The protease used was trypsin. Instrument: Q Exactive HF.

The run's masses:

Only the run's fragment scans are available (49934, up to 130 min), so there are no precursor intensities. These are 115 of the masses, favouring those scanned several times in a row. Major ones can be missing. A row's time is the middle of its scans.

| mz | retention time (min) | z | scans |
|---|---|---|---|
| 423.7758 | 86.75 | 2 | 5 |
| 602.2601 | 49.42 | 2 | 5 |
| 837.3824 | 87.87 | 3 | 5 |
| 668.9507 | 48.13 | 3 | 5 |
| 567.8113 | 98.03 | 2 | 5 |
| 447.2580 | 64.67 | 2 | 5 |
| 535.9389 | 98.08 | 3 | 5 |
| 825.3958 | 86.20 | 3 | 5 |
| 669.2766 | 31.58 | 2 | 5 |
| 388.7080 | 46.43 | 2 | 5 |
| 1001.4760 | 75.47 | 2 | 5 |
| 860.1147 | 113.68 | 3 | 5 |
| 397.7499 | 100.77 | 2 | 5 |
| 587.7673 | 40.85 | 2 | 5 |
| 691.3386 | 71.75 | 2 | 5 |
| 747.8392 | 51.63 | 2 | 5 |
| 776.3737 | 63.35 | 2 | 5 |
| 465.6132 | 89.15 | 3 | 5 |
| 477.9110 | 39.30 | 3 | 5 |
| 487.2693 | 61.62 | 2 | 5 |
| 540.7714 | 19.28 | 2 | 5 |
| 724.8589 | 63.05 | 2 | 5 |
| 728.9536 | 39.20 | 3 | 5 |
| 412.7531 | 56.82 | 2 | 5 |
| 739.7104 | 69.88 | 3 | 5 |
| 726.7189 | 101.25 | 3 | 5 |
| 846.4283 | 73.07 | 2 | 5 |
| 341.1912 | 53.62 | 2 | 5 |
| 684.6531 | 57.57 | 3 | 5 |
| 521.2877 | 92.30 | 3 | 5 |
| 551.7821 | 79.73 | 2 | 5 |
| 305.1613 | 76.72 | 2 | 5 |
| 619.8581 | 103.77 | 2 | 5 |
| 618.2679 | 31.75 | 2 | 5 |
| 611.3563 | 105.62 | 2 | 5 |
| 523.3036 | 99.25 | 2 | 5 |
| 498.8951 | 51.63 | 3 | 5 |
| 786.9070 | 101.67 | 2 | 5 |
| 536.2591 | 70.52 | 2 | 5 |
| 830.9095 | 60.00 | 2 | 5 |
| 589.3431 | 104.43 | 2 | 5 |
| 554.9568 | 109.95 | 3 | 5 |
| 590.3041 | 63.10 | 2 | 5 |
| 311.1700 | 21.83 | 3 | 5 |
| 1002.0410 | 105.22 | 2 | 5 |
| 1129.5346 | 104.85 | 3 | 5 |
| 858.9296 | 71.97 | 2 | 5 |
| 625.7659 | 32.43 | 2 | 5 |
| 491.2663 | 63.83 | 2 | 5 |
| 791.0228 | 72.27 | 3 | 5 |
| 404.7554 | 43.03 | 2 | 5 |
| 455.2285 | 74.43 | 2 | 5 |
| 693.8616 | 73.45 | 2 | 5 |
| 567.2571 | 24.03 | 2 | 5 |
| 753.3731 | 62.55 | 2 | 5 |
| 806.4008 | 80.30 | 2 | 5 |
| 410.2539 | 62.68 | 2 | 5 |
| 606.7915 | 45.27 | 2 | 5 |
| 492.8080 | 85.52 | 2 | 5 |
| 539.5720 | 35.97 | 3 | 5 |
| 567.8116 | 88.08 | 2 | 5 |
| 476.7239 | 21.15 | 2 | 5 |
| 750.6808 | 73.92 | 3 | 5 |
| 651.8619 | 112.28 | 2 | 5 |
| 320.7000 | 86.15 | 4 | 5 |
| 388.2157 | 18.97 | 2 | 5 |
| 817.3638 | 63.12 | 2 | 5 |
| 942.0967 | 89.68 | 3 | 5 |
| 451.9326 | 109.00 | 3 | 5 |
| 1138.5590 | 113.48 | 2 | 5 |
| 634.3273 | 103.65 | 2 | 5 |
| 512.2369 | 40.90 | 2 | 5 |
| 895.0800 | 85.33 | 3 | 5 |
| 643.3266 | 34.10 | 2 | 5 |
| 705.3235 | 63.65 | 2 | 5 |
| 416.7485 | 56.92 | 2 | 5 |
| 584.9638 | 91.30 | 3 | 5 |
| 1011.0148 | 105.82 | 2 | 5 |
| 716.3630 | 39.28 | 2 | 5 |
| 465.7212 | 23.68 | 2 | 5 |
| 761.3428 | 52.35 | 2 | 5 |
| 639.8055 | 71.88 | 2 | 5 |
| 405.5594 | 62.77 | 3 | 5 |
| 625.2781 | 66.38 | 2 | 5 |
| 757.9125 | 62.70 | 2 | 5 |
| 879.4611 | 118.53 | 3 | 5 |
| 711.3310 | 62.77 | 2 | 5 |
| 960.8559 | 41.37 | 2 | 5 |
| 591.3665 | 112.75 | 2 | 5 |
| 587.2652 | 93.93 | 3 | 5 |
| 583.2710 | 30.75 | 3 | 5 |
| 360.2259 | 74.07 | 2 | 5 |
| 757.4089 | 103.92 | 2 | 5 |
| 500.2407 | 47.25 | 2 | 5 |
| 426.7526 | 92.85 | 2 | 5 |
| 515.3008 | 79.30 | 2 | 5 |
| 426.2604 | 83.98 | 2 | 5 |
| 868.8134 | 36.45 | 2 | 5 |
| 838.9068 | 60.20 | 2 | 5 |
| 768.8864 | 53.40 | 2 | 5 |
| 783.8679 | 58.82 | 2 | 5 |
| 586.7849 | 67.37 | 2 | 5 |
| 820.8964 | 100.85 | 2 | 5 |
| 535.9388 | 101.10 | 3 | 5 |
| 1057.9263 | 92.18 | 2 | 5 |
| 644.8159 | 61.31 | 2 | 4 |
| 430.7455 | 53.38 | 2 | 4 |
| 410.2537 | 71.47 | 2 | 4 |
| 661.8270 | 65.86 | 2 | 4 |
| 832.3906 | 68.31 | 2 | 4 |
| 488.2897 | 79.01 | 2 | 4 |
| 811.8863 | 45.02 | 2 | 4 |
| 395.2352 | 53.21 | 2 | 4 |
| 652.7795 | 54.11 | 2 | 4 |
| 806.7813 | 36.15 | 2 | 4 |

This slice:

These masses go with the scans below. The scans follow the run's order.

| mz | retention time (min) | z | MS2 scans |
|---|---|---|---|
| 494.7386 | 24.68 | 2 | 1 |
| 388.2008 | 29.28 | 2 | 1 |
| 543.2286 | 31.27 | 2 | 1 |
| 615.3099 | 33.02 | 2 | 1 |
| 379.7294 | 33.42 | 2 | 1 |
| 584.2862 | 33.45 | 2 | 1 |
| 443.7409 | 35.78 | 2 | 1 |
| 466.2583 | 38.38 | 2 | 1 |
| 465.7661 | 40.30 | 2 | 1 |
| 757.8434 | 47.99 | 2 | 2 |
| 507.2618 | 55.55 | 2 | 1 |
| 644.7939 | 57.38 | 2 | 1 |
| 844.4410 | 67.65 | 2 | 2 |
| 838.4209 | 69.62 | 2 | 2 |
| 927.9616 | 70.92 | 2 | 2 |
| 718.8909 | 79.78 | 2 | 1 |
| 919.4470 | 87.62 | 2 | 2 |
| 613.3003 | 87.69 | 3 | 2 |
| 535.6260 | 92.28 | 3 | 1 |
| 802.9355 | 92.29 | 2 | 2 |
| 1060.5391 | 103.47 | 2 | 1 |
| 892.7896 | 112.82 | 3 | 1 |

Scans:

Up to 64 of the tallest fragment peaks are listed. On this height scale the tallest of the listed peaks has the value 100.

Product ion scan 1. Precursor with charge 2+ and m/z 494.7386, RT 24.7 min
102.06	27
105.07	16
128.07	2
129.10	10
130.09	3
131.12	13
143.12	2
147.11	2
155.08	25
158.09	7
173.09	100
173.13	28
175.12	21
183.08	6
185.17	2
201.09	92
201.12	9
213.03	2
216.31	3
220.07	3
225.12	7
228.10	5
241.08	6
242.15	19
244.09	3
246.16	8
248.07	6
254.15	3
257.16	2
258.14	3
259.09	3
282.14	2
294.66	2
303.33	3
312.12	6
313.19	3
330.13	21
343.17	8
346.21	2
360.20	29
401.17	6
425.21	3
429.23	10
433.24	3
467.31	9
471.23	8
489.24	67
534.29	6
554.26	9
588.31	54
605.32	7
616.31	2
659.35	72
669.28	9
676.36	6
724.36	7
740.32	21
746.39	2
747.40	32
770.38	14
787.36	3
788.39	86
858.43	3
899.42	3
Peak labels: [(175.12, "y1"), (246.16, "y2"), (360.20, "y3"), (489.24, "y4"), (588.31, "y5"), (294.66, "y5^2"), (659.35, "y6"), (788.39, "y7"), (201.09, "b2"), (330.13, "b3"), (401.17, "b4"), (158.09, "y1-NH3"), (343.17, "y3-NH3"), (471.23, "y4-H2O"), (770.38, "y7-H2O"), (899.42, "y8-H2O"), (183.08, "b2-H2O"), (312.12, "b3-H2O"), (173.09, "a2"), (241.08, "internal-EE-H2O"), (244.09, "internal-EN"), (259.09, "internal-EE"), (102.06, "immonium E")]
Top candidate: AEEAVENAR
How sure: 98%
Another precursor seems to contribute: LQAAATSAQK, charge 2, m/z 494.77; its peaks: y1 147.11, b2 242.15, b3 313.19, y3 346.21, y4 433.24, y5 534.29, y6 605.32, y7 676.36, y8 747.40

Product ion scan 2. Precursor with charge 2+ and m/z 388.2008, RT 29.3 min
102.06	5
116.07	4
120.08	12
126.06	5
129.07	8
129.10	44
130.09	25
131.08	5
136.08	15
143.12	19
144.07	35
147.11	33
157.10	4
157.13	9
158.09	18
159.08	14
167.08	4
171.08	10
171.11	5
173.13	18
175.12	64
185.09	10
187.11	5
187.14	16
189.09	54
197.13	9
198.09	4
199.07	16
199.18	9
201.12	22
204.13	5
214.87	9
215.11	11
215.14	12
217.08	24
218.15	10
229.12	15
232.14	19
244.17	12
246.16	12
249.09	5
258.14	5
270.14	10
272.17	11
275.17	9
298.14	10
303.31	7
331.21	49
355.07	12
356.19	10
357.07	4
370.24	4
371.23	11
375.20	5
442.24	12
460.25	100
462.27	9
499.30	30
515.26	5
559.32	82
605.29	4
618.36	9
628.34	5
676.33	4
Peak labels: [(147.11, "y1"), (218.15, "y2"), (275.17, "y3"), (605.29, "y6"), (676.33, "y7"), (171.11, "b2"), (258.14, "b3"), (129.10, "y1-H2O"), (130.09, "y1-NH3"), (201.12, "y2-NH3"), (143.12, "a2")]
Top candidate: VASDQGAK
How sure: 80%
Other contenders: VTDDIGR (prob. 10%)

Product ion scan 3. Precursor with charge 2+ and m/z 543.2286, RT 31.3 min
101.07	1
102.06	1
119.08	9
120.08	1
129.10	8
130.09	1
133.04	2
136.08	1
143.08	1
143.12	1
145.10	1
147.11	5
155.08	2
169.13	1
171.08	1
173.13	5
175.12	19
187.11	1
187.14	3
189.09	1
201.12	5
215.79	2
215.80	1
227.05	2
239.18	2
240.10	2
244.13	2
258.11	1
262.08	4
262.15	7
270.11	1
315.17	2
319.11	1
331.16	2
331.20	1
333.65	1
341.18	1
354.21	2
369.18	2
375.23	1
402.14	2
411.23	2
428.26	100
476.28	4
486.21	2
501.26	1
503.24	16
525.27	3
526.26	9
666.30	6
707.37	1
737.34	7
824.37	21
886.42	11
Peak labels: [(175.12, "y1"), (503.24, "y4"), (666.30, "y5"), (333.65, "y5^2"), (737.34, "y6"), (369.18, "y6^2"), (824.37, "y7"), (262.08, "b2"), (486.21, "y4-NH3"), (402.14, "b4-H2O"), (319.11, "internal-C(cam)SA"), (133.04, "immonium C(cam)"), (136.08, "immonium Y")]
Top candidate: TC(cam)SAYPAC(cam)R
How sure: 99%

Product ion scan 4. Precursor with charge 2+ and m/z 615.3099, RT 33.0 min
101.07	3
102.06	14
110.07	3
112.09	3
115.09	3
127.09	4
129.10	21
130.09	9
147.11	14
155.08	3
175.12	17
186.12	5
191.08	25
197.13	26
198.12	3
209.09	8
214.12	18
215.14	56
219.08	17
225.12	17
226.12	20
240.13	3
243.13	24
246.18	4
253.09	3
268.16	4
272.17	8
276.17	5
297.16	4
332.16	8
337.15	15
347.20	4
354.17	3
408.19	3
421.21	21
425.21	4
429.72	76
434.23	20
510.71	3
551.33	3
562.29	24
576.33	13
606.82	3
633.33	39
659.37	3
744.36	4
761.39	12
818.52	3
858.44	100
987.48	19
Peak labels: [(175.12, "y1"), (276.17, "y2"), (347.20, "y3"), (434.23, "y4"), (562.29, "y5"), (633.33, "y6"), (761.39, "y7"), (858.44, "y8"), (429.72, "y8^2"), (987.48, "y9"), (243.13, "b2"), (744.36, "y7-NH3"), (421.21, "y8-NH3^2"), (225.12, "b2-H2O"), (354.17, "b3-H2O"), (102.06, "a1"), (215.14, "a2"), (198.12, "internal-PQ-CO"), (226.12, "internal-PQ"), (297.16, "internal-PQA"), (425.21, "internal-PQAQ"), (101.07, "immonium Q"), (112.09, "immonium R-NH3")]
Top candidate: EIEPQAQSATR
How sure: 99%

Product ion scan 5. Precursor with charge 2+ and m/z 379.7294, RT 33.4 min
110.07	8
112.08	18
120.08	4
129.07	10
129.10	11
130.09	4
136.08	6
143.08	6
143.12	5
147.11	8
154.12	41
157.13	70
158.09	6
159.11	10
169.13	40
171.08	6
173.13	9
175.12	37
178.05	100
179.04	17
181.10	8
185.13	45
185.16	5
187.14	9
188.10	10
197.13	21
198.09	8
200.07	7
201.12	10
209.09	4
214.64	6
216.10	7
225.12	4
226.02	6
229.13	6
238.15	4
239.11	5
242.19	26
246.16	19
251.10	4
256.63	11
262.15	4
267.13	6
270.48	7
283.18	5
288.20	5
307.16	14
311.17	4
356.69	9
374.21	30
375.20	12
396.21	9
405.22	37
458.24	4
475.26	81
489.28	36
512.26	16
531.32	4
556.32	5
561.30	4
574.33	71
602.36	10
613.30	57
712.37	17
Peak labels: [(175.12, "y1"), (246.16, "y2"), (374.21, "y4"), (475.26, "y5"), (574.33, "y6"), (185.13, "b2"), (158.09, "y1-NH3"), (229.13, "y2-NH3"), (458.24, "y5-NH3"), (556.32, "y6-H2O"), (157.13, "a2")]
Top candidate: ALVTGAAR
How sure: 90%
Another precursor seems to contribute: NTIPVTHEAR, charge 3, m/z 379.87; its peaks: b2 216.10, y3 375.20, y4 512.26, y5 613.30, y6 712.37

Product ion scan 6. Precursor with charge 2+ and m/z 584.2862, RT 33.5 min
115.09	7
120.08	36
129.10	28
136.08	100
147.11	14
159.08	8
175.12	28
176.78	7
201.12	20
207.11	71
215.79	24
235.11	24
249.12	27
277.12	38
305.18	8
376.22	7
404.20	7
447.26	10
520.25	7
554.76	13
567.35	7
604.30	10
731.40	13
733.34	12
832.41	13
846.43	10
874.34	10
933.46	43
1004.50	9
Peak labels: [(147.11, "y1"), (305.18, "y3"), (376.22, "y4"), (447.26, "y5"), (731.40, "y8"), (846.43, "y9"), (933.46, "y10"), (1004.50, "y11"), (235.11, "b2"), (129.10, "y1-H2O"), (201.12, "y2-NH3"), (207.11, "a2"), (159.08, "internal-AS"), (136.08, "immonium Y")]
Top candidate: YASDANVAASAK
How sure: 99%

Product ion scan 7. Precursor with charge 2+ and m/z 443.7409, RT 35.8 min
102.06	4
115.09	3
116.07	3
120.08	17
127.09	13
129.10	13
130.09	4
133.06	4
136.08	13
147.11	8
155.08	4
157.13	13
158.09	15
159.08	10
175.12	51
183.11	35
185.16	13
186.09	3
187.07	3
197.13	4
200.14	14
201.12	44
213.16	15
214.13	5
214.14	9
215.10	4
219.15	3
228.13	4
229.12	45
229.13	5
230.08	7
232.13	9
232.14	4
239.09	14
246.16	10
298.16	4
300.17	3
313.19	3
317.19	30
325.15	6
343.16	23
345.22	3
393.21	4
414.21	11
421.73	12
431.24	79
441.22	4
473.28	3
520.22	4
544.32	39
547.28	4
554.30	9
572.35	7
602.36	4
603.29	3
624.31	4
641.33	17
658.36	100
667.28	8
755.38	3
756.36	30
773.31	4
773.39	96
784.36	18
Peak labels: [(175.12, "y1"), (246.16, "y2"), (317.19, "y3"), (431.24, "y4"), (544.32, "y5"), (658.36, "y6"), (773.39, "y7"), (229.12, "b2"), (343.16, "b3"), (158.09, "y1-NH3"), (229.13, "y2-NH3"), (300.17, "y3-NH3"), (414.21, "y4-NH3"), (755.38, "y7-H2O"), (756.36, "y7-NH3"), (325.15, "b3-H2O"), (201.12, "a2"), (186.09, "internal-NA"), (200.14, "internal-NL-CO"), (228.13, "internal-NL"), (230.08, "internal-DN")]
Top candidate: LDNLNAAR
How sure: 99%

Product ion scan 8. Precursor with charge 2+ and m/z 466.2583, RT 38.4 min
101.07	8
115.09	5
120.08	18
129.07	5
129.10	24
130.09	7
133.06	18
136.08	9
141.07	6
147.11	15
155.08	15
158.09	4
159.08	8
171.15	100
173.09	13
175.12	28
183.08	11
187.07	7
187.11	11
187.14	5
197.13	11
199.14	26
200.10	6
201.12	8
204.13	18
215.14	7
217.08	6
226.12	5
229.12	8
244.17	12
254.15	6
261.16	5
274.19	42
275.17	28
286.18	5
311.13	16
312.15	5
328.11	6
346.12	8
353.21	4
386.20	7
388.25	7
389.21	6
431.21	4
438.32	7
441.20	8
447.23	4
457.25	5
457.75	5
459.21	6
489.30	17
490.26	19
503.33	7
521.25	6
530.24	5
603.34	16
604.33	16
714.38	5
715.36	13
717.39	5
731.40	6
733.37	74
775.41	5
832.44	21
Peak labels: [(147.11, "y1"), (204.13, "y2"), (275.17, "y3"), (388.25, "y4"), (489.30, "y5"), (604.33, "y6"), (733.37, "y7"), (832.44, "y8"), (199.14, "b2"), (129.10, "y1-H2O"), (130.09, "y1-NH3"), (187.11, "y2-NH3"), (715.36, "y7-H2O"), (171.15, "a2"), (457.25, "prec-H2O^2"), (457.75, "prec-NH3^2"), (101.07, "internal-AG-CO"), (129.07, "internal-AG"), (187.14, "internal-TL-CO"), (197.13, "internal-TL-H2O"), (201.12, "internal-VE-CO"), (215.14, "internal-TL"), (217.08, "internal-DT"), (229.12, "internal-VE"), (286.18, "internal-TLA"), (328.11, "internal-EDT-H2O"), (346.12, "internal-EDT"), (459.21, "internal-EDTL")]
Top candidate: VVEDTLAGK
How sure: 99%

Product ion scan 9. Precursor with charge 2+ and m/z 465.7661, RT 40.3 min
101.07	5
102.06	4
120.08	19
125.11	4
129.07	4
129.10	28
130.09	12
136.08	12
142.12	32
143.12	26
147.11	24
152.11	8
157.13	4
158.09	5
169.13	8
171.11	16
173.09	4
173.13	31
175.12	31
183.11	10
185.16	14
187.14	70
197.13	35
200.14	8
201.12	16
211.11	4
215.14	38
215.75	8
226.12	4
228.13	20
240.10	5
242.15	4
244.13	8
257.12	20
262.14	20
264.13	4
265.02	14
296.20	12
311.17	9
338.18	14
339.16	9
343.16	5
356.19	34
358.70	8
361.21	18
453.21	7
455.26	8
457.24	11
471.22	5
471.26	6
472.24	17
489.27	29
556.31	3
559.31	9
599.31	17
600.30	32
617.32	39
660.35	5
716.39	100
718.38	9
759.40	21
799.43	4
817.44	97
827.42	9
Peak labels: [(147.11, "y1"), (262.14, "y2"), (361.21, "y3"), (489.27, "y4"), (617.32, "y5"), (716.39, "y6"), (358.70, "y6^2"), (817.44, "y7"), (215.14, "b2"), (129.10, "y1-H2O"), (130.09, "y1-NH3"), (244.13, "y2-H2O"), (471.26, "y4-H2O"), (472.24, "y4-NH3"), (599.31, "y5-H2O"), (600.30, "y5-NH3"), (799.43, "y7-H2O"), (197.13, "b2-H2O"), (296.20, "b3-H2O"), (187.14, "a2"), (173.13, "internal-TV-CO"), (183.11, "internal-TV-H2O"), (200.14, "internal-VQ-CO"), (201.12, "internal-TV"), (228.13, "internal-VQ"), (257.12, "internal-QQ"), (343.16, "internal-QVD"), (356.19, "internal-VQQ"), (455.26, "internal-VQQV"), (457.24, "internal-TVQQ"), (471.22, "internal-QQVD"), (101.07, "immonium Q")]
Top candidate: ITVQQVDK
How sure: 99%

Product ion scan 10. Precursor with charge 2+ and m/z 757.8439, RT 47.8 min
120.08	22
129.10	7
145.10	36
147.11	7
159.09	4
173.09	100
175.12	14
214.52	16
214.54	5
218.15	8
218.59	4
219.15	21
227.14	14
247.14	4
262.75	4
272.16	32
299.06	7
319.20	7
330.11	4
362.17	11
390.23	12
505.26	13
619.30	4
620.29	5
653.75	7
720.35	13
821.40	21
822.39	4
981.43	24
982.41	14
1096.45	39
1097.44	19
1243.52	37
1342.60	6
Peak labels: [(147.11, "y1"), (218.15, "y2"), (319.20, "y3"), (390.23, "y4"), (505.26, "y5"), (619.30, "y6"), (720.35, "y7"), (821.40, "y8"), (981.43, "y9"), (1096.45, "y10"), (1243.52, "y11"), (1342.60, "y12"), (173.09, "b2"), (272.16, "b3"), (129.10, "y1-H2O"), (145.10, "a2"), (219.15, "internal-VF-CO"), (247.14, "internal-VF"), (362.17, "internal-VFN(deam)"), (120.08, "immonium F")]
Top candidate: TAVFN(deam)C(cam)TTNDATAK
How sure: 98%

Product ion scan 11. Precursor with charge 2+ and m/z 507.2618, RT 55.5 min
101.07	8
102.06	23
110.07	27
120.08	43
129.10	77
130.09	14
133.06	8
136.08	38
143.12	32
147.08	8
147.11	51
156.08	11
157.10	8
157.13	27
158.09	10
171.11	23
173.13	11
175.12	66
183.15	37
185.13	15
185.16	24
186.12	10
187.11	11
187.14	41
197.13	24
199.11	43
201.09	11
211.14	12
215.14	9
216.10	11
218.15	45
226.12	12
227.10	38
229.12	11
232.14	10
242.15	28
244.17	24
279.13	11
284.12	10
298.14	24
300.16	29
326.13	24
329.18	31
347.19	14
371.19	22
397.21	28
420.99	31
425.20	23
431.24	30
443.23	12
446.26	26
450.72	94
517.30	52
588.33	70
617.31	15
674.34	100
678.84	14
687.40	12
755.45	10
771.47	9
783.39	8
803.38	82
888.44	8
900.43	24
Peak labels: [(175.12, "y1"), (232.14, "y2"), (431.24, "y4"), (617.31, "y5"), (674.34, "y6"), (803.38, "y7"), (900.43, "y8"), (450.72, "y8^2"), (211.14, "b2"), (397.21, "b4"), (158.09, "y1-NH3"), (183.15, "a2"), (284.12, "internal-PEG"), (101.07, "immonium Q"), (102.06, "immonium E")]
Top candidate: LPEGWAQGR
How sure: 99%

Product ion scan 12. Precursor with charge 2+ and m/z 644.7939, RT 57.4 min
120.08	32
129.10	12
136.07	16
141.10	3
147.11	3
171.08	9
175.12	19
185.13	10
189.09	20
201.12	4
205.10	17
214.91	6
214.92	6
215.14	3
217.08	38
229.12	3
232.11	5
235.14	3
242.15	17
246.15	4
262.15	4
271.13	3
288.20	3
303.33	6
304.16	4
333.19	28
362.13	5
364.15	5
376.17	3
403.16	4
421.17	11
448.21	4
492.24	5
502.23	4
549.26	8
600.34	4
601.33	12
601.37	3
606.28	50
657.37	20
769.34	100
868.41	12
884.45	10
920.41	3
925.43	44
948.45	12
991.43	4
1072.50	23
Peak labels: [(175.12, "y1"), (333.19, "y3"), (448.21, "y4"), (549.26, "y5"), (606.28, "y6"), (769.34, "y7"), (868.41, "y8"), (925.43, "y9"), (1072.50, "y10"), (217.08, "b2"), (364.15, "b3"), (421.17, "b4"), (376.17, "y7-H2O^2"), (403.16, "b4-H2O"), (502.23, "b5-H2O"), (189.09, "a2"), (205.10, "internal-FG"), (304.16, "internal-FGV"), (120.08, "immonium F"), (136.07, "immonium Y")]
Top candidate: SEFGVYGTDTGR
How sure: 99%

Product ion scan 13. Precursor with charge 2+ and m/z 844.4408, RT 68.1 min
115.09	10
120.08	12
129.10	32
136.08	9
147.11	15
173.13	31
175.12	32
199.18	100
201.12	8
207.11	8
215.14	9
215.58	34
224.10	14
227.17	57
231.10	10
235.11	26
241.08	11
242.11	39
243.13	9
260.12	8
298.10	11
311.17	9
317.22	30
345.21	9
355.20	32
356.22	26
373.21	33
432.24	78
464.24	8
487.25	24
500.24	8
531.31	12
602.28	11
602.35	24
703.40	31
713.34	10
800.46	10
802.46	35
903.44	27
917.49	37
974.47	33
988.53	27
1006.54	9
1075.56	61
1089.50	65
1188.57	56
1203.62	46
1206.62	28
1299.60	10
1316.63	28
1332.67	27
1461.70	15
Peak labels: [(147.11, "y1"), (317.22, "y3"), (432.24, "y4"), (531.31, "y5"), (602.35, "y6"), (703.40, "y7"), (802.46, "y8"), (917.49, "y9"), (988.53, "y10"), (1075.56, "y11"), (1203.62, "y13"), (1332.67, "y14"), (1461.70, "y15"), (227.17, "b2"), (356.22, "b3"), (129.10, "y1-H2O"), (199.18, "a2"), (173.13, "internal-VT-CO"), (201.12, "internal-VT"), (215.14, "internal-IE-CO"), (243.13, "internal-IE")]
Top candidate: IIEEGASAN(deam)VTAVDGIK
How sure: 99%

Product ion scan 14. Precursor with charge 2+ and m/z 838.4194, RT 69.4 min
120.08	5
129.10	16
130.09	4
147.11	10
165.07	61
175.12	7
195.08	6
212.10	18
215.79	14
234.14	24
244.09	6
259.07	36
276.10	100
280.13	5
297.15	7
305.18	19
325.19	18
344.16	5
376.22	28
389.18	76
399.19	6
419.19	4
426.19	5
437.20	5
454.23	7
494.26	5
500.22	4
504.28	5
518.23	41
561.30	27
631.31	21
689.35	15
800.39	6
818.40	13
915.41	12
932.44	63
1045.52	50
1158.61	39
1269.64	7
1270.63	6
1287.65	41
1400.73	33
Peak labels: [(147.11, "y1"), (234.14, "y2"), (305.18, "y3"), (376.22, "y4"), (504.28, "y5"), (561.30, "y6"), (689.35, "y7"), (818.40, "y8"), (932.44, "y9"), (1045.52, "y10"), (1158.61, "y11"), (1287.65, "y12"), (1400.73, "y13"), (276.10, "b2"), (389.18, "b3"), (518.23, "b4"), (631.31, "b5"), (129.10, "y1-H2O"), (130.09, "y1-NH3"), (800.39, "y8-H2O"), (915.41, "y9-NH3"), (1269.64, "y12-H2O"), (1270.63, "y12-NH3"), (212.10, "b2-CH4SO"), (259.07, "b2-NH3"), (325.19, "b3-CH4SO"), (454.23, "b4-CH4SO"), (500.22, "b4-H2O"), (244.09, "internal-NE")]
Top candidate: M(ox)QLELLNEQGQAASK
How sure: 99%

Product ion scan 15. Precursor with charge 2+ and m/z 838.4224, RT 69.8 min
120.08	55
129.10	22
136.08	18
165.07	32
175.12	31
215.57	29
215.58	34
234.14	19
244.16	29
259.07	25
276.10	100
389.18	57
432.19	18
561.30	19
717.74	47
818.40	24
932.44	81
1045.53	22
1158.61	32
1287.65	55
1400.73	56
The same precursor as scan 14 and at about the same time. Shared peaks include scan 14's y2, y6, y8, y9, y10, y11, y12 and y13.
Peak labels: [(234.14, "y2"), (561.30, "y6"), (818.40, "y8"), (932.44, "y9"), (1045.53, "y10"), (1158.61, "y11"), (1287.65, "y12"), (1400.73, "y13"), (276.10, "b2"), (389.18, "b3"), (129.10, "y1-H2O"), (259.07, "b2-NH3")]
Top candidate: M(ox)QLELLNEQGQAASK
How sure: 99%

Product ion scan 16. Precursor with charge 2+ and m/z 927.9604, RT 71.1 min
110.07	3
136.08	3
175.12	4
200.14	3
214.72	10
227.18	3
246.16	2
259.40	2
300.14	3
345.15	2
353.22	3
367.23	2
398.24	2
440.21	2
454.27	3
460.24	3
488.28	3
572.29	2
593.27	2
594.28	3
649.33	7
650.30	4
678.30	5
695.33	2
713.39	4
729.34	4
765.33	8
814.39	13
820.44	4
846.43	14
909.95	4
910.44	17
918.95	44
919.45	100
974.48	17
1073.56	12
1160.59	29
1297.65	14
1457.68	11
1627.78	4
Peak labels: [(175.12, "y1"), (246.16, "y2"), (488.28, "y4"), (846.43, "y8"), (974.48, "y9"), (1073.56, "y10"), (1160.59, "y11"), (1297.65, "y12"), (649.33, "y12^2"), (1457.68, "y13"), (729.34, "y13^2"), (1627.78, "y15"), (814.39, "y15^2"), (398.24, "b4"), (695.33, "b6"), (572.29, "y11-NH3^2"), (678.30, "b6-NH3"), (765.33, "b7-NH3"), (200.14, "a2"), (918.95, "prec-H2O^2"), (919.45, "prec-NH3^2"), (110.07, "immonium H")]
Top candidate: QVGLC(cam)HSVQGTAEELAR
How sure: 99%

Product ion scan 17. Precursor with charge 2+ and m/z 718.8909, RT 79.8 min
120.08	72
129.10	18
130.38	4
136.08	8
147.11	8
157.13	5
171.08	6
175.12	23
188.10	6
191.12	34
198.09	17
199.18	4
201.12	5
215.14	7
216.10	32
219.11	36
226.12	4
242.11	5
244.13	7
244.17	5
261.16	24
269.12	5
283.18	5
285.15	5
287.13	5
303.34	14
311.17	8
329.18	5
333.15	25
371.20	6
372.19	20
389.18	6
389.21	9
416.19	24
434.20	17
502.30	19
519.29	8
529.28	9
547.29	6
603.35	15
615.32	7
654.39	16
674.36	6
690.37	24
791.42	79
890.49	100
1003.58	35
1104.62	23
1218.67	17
Peak labels: [(147.11, "y1"), (261.16, "y2"), (389.21, "y3"), (502.30, "y4"), (603.35, "y5"), (690.37, "y6"), (791.42, "y7"), (890.49, "y8"), (1003.58, "y9"), (1104.62, "y10"), (1218.67, "y11"), (219.11, "b2"), (333.15, "b3"), (434.20, "b4"), (547.29, "b5"), (129.10, "y1-H2O"), (244.13, "y2-NH3"), (371.20, "y3-H2O"), (372.19, "y3-NH3"), (416.19, "b4-H2O"), (529.28, "b5-H2O"), (191.12, "a2"), (519.29, "a5"), (188.10, "internal-NT-CO"), (198.09, "internal-NT-H2O"), (201.12, "internal-VT"), (215.14, "internal-TL"), (216.10, "internal-NT"), (269.12, "internal-ANT-H2O"), (287.13, "internal-ANT"), (311.17, "internal-NTL-H2O"), (329.18, "internal-NTL"), (120.08, "immonium F")]
Top candidate: FANTLVTSTLQNK
How sure: 99%

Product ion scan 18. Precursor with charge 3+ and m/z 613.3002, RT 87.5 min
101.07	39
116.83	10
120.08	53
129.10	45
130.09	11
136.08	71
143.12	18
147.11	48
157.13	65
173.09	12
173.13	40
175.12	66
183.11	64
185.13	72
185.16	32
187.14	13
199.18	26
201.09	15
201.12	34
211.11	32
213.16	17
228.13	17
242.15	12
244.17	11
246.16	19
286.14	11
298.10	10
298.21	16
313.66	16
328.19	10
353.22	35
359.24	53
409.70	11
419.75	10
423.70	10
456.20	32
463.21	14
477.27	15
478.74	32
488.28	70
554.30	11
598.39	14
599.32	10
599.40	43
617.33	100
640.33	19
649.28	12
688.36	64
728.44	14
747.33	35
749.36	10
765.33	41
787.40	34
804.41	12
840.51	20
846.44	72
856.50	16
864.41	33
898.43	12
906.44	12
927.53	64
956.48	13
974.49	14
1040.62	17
Relative to scan 16, the neutral mass is about 17.03 Da lighter. Recurring here: that scan's y1, y2, y4, y8 and y9.
Peak labels: [(175.12, "y1"), (246.16, "y2"), (359.24, "y3"), (488.28, "y4"), (617.33, "y5"), (688.36, "y6"), (846.44, "y8"), (974.49, "y9"), (211.11, "b2"), (765.33, "b7"), (864.41, "b8"), (956.48, "y9-H2O"), (478.74, "y9-H2O^2"), (640.33, "y12-H2O^2"), (747.33, "b7-H2O"), (423.70, "b8-H2O^2"), (183.11, "a2"), (101.07, "immonium Q")]
Top candidate: (pyro)-QVGLC(cam)HSVQGTAEELAR
How sure: 99%

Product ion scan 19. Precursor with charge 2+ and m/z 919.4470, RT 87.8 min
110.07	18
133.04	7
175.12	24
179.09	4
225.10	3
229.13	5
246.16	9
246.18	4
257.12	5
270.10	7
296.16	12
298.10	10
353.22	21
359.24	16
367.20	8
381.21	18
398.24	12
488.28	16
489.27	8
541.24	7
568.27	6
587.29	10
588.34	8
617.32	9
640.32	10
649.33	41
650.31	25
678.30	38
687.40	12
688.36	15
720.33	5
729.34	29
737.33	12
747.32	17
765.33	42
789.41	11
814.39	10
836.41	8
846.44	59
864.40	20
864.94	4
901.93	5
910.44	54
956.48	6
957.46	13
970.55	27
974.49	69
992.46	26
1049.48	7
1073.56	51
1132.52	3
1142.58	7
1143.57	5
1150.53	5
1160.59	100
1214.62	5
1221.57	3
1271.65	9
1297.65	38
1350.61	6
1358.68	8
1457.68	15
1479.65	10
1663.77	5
The same neutral mass as scan 18, in a different charge state and at about the same time. Recurring here: that scan's y1, y2, y3, y4, y5, y6, y8 and y9.
Peak labels: [(175.12, "y1"), (246.16, "y2"), (359.24, "y3"), (488.28, "y4"), (617.32, "y5"), (688.36, "y6"), (789.41, "y7"), (846.44, "y8"), (974.49, "y9"), (1073.56, "y10"), (1160.59, "y11"), (1297.65, "y12"), (649.33, "y12^2"), (1457.68, "y13"), (729.34, "y13^2"), (814.39, "y15^2"), (381.21, "b4"), (541.24, "b5"), (678.30, "b6"), (765.33, "b7"), (864.40, "b8"), (992.46, "b9"), (1049.48, "b10"), (1150.53, "b11"), (1221.57, "b12"), (1350.61, "b13"), (1479.65, "b14"), (1663.77, "b16"), (229.13, "y2-NH3"), (956.48, "y9-H2O"), (957.46, "y9-NH3"), (1142.58, "y11-H2O"), (1143.57, "y11-NH3"), (640.32, "y12-H2O^2"), (720.33, "y13-H2O^2"), (747.32, "b7-H2O"), (1132.52, "b11-H2O"), (353.22, "a4"), (650.31, "a6"), (737.33, "a7"), (836.41, "a8"), (910.44, "prec-H2O^2"), (225.10, "internal-HS"), (270.10, "internal-C(cam)H-CO"), (298.10, "internal-C(cam)H"), (110.07, "immonium H"), (133.04, "immonium C(cam)")]
Top candidate: (pyro)-QVGLC(cam)HSVQGTAEELAR
How sure: 99%

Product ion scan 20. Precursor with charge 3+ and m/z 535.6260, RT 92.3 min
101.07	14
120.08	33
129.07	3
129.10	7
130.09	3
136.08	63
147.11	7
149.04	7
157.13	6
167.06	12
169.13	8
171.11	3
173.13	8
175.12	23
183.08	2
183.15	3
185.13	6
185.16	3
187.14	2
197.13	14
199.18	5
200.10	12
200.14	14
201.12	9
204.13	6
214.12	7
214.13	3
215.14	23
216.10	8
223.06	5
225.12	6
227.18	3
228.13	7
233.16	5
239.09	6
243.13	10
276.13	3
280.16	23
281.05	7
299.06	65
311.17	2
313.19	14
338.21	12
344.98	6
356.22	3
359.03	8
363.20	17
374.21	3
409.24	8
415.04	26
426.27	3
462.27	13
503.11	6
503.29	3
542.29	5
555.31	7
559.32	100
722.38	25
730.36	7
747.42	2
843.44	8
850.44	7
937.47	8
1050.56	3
Peak labels: [(175.12, "y1"), (363.20, "y3"), (462.27, "y4"), (559.32, "y5"), (280.16, "y5^2"), (722.38, "y6"), (850.44, "y7"), (937.47, "y8"), (1050.56, "y9"), (243.13, "b2"), (356.22, "b3"), (555.31, "b5"), (542.29, "y5-NH3"), (225.12, "b2-H2O"), (338.21, "b3-H2O"), (409.24, "b4-H2O"), (215.14, "a2"), (157.13, "internal-LA-CO"), (169.13, "internal-PV-CO"), (173.13, "internal-LS-CO"), (185.13, "internal-LA"), (197.13, "internal-PV"), (199.18, "internal-IL-CO"), (200.10, "internal-AQ"), (201.12, "internal-LS"), (216.10, "internal-SQ"), (227.18, "internal-IL"), (313.19, "internal-LAQ"), (426.27, "internal-ILAQ"), (101.07, "immonium Q"), (136.08, "immonium Y")]
Top candidate: EILAQLSQYPVSTR
How sure: 99%

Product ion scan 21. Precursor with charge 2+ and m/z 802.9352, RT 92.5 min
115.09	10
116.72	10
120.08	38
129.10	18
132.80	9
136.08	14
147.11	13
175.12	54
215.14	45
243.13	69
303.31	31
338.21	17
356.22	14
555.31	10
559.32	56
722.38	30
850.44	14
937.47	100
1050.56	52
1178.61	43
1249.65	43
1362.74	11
The same neutral mass as scan 20, at another charge and at about the same time. Shared peaks include that scan's b3, b5, y1, y5, y6, y7, y8 and y9.
Peak labels: [(175.12, "y1"), (559.32, "y5"), (722.38, "y6"), (850.44, "y7"), (937.47, "y8"), (1050.56, "y9"), (1178.61, "y10"), (1249.65, "y11"), (1362.74, "y12"), (243.13, "b2"), (356.22, "b3"), (555.31, "b5"), (338.21, "b3-H2O"), (215.14, "a2"), (136.08, "immonium Y")]
Top candidate: EILAQLSQYPVSTR
How sure: 99%

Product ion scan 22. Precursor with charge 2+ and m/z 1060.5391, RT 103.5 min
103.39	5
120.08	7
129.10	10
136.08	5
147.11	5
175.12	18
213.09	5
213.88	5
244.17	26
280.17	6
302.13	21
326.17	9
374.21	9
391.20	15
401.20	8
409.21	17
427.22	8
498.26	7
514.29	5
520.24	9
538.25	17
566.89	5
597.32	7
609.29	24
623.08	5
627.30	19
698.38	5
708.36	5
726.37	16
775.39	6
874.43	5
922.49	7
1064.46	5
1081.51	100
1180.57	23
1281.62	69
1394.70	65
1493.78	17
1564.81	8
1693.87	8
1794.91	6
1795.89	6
Peak labels: [(175.12, "y1"), (374.21, "y3"), (1081.51, "y9"), (1180.57, "y10"), (1281.62, "y11"), (1394.70, "y12"), (1493.78, "y13"), (1564.81, "y14"), (1693.87, "y15"), (1794.91, "y16"), (326.17, "b3"), (427.22, "b4"), (627.30, "b6"), (726.37, "b7"), (409.21, "b4-H2O"), (538.25, "b5-H2O"), (609.29, "b6-H2O"), (708.36, "b7-H2O"), (922.49, "b9-H2O"), (302.13, "internal-TEA"), (401.20, "internal-VTEA"), (498.26, "internal-PVTEA"), (597.32, "internal-PVTEAV"), (120.08, "immonium F"), (136.08, "immonium Y")]
Top candidate: EPVTEAVITVPAYFNDAQR
How sure: 99%

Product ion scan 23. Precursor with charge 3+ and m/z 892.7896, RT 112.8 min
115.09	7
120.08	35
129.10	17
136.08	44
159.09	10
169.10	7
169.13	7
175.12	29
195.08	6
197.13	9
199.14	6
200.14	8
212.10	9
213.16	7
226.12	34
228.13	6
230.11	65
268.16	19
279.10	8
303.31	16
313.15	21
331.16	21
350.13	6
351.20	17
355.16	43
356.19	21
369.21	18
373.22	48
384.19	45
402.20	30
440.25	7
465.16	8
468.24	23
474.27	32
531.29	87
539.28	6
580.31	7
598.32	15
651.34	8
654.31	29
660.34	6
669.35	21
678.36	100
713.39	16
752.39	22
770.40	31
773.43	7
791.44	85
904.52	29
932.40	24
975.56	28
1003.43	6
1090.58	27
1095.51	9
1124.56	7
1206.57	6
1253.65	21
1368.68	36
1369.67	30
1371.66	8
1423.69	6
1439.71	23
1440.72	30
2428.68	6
Peak labels: [(175.12, "y1"), (373.22, "y3"), (474.27, "y4"), (531.29, "y5"), (678.36, "y6"), (791.44, "y7"), (904.52, "y8"), (975.56, "y9"), (1090.58, "y10"), (1253.65, "y11"), (1368.68, "y12"), (1439.71, "y13"), (230.11, "b2"), (331.16, "b3"), (402.20, "b4"), (598.32, "b6"), (669.35, "b7"), (770.40, "b8"), (1124.56, "b11"), (1423.69, "b14"), (356.19, "y3-NH3"), (660.34, "y6-H2O"), (773.43, "y7-H2O"), (212.10, "b2-H2O"), (313.15, "b3-H2O"), (384.19, "b4-H2O"), (580.31, "b6-H2O"), (651.34, "b7-H2O"), (752.39, "b8-H2O"), (169.10, "internal-AP"), (169.13, "internal-PV-CO"), (197.13, "internal-PV"), (226.12, "internal-PQ"), (268.16, "internal-APV"), (279.10, "internal-N(deam)Y"), (350.13, "internal-AN(deam)Y"), (355.16, "internal-PQE"), (369.21, "internal-TAPV"), (465.16, "internal-AN(deam)YD"), (468.24, "internal-PQEL"), (539.28, "internal-PQELA"), (654.31, "internal-PQELAN(deam)"), (120.08, "immonium F"), (136.08, "immonium Y"), (1440.72, "y13+i")]
Top candidate: TQTAPVATPQELAN(deam)YDAIIFGTPTR
How sure: 99%

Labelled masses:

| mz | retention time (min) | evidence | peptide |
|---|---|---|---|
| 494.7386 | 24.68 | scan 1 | AEEAVENAR |
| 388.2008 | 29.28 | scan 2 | VASDQGAK (uncertain) |
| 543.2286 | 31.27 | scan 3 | TC(cam)SAYPAC(cam)R |
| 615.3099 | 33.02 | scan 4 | EIEPQAQSATR |
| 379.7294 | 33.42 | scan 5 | ALVTGAAR |
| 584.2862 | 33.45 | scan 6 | YASDANVAASAK |
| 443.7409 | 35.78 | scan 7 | LDNLNAAR |
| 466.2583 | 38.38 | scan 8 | VVEDTLAGK |
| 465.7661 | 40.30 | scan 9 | ITVQQVDK |
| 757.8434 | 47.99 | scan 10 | TAVFN(deam)C(cam)TTNDATAK |
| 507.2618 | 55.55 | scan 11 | LPEGWAQGR |
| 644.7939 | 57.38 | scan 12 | SEFGVYGTDTGR |
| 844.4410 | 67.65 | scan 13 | IIEEGASAN(deam)VTAVDGIK |
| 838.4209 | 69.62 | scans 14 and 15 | M(ox)QLELLNEQGQAASK |
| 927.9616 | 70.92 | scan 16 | QVGLC(cam)HSVQGTAEELAR |
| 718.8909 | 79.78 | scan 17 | FANTLVTSTLQNK |
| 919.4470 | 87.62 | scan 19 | (pyro)-QVGLC(cam)HSVQGTAEELAR |
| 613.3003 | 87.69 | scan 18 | (pyro)-QVGLC(cam)HSVQGTAEELAR |
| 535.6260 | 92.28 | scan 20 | EILAQLSQYPVSTR |
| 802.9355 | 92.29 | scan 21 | EILAQLSQYPVSTR |
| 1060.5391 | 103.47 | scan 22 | EPVTEAVITVPAYFNDAQR |
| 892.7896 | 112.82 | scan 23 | TQTAPVATPQELAN(deam)YDAIIFGTPTR |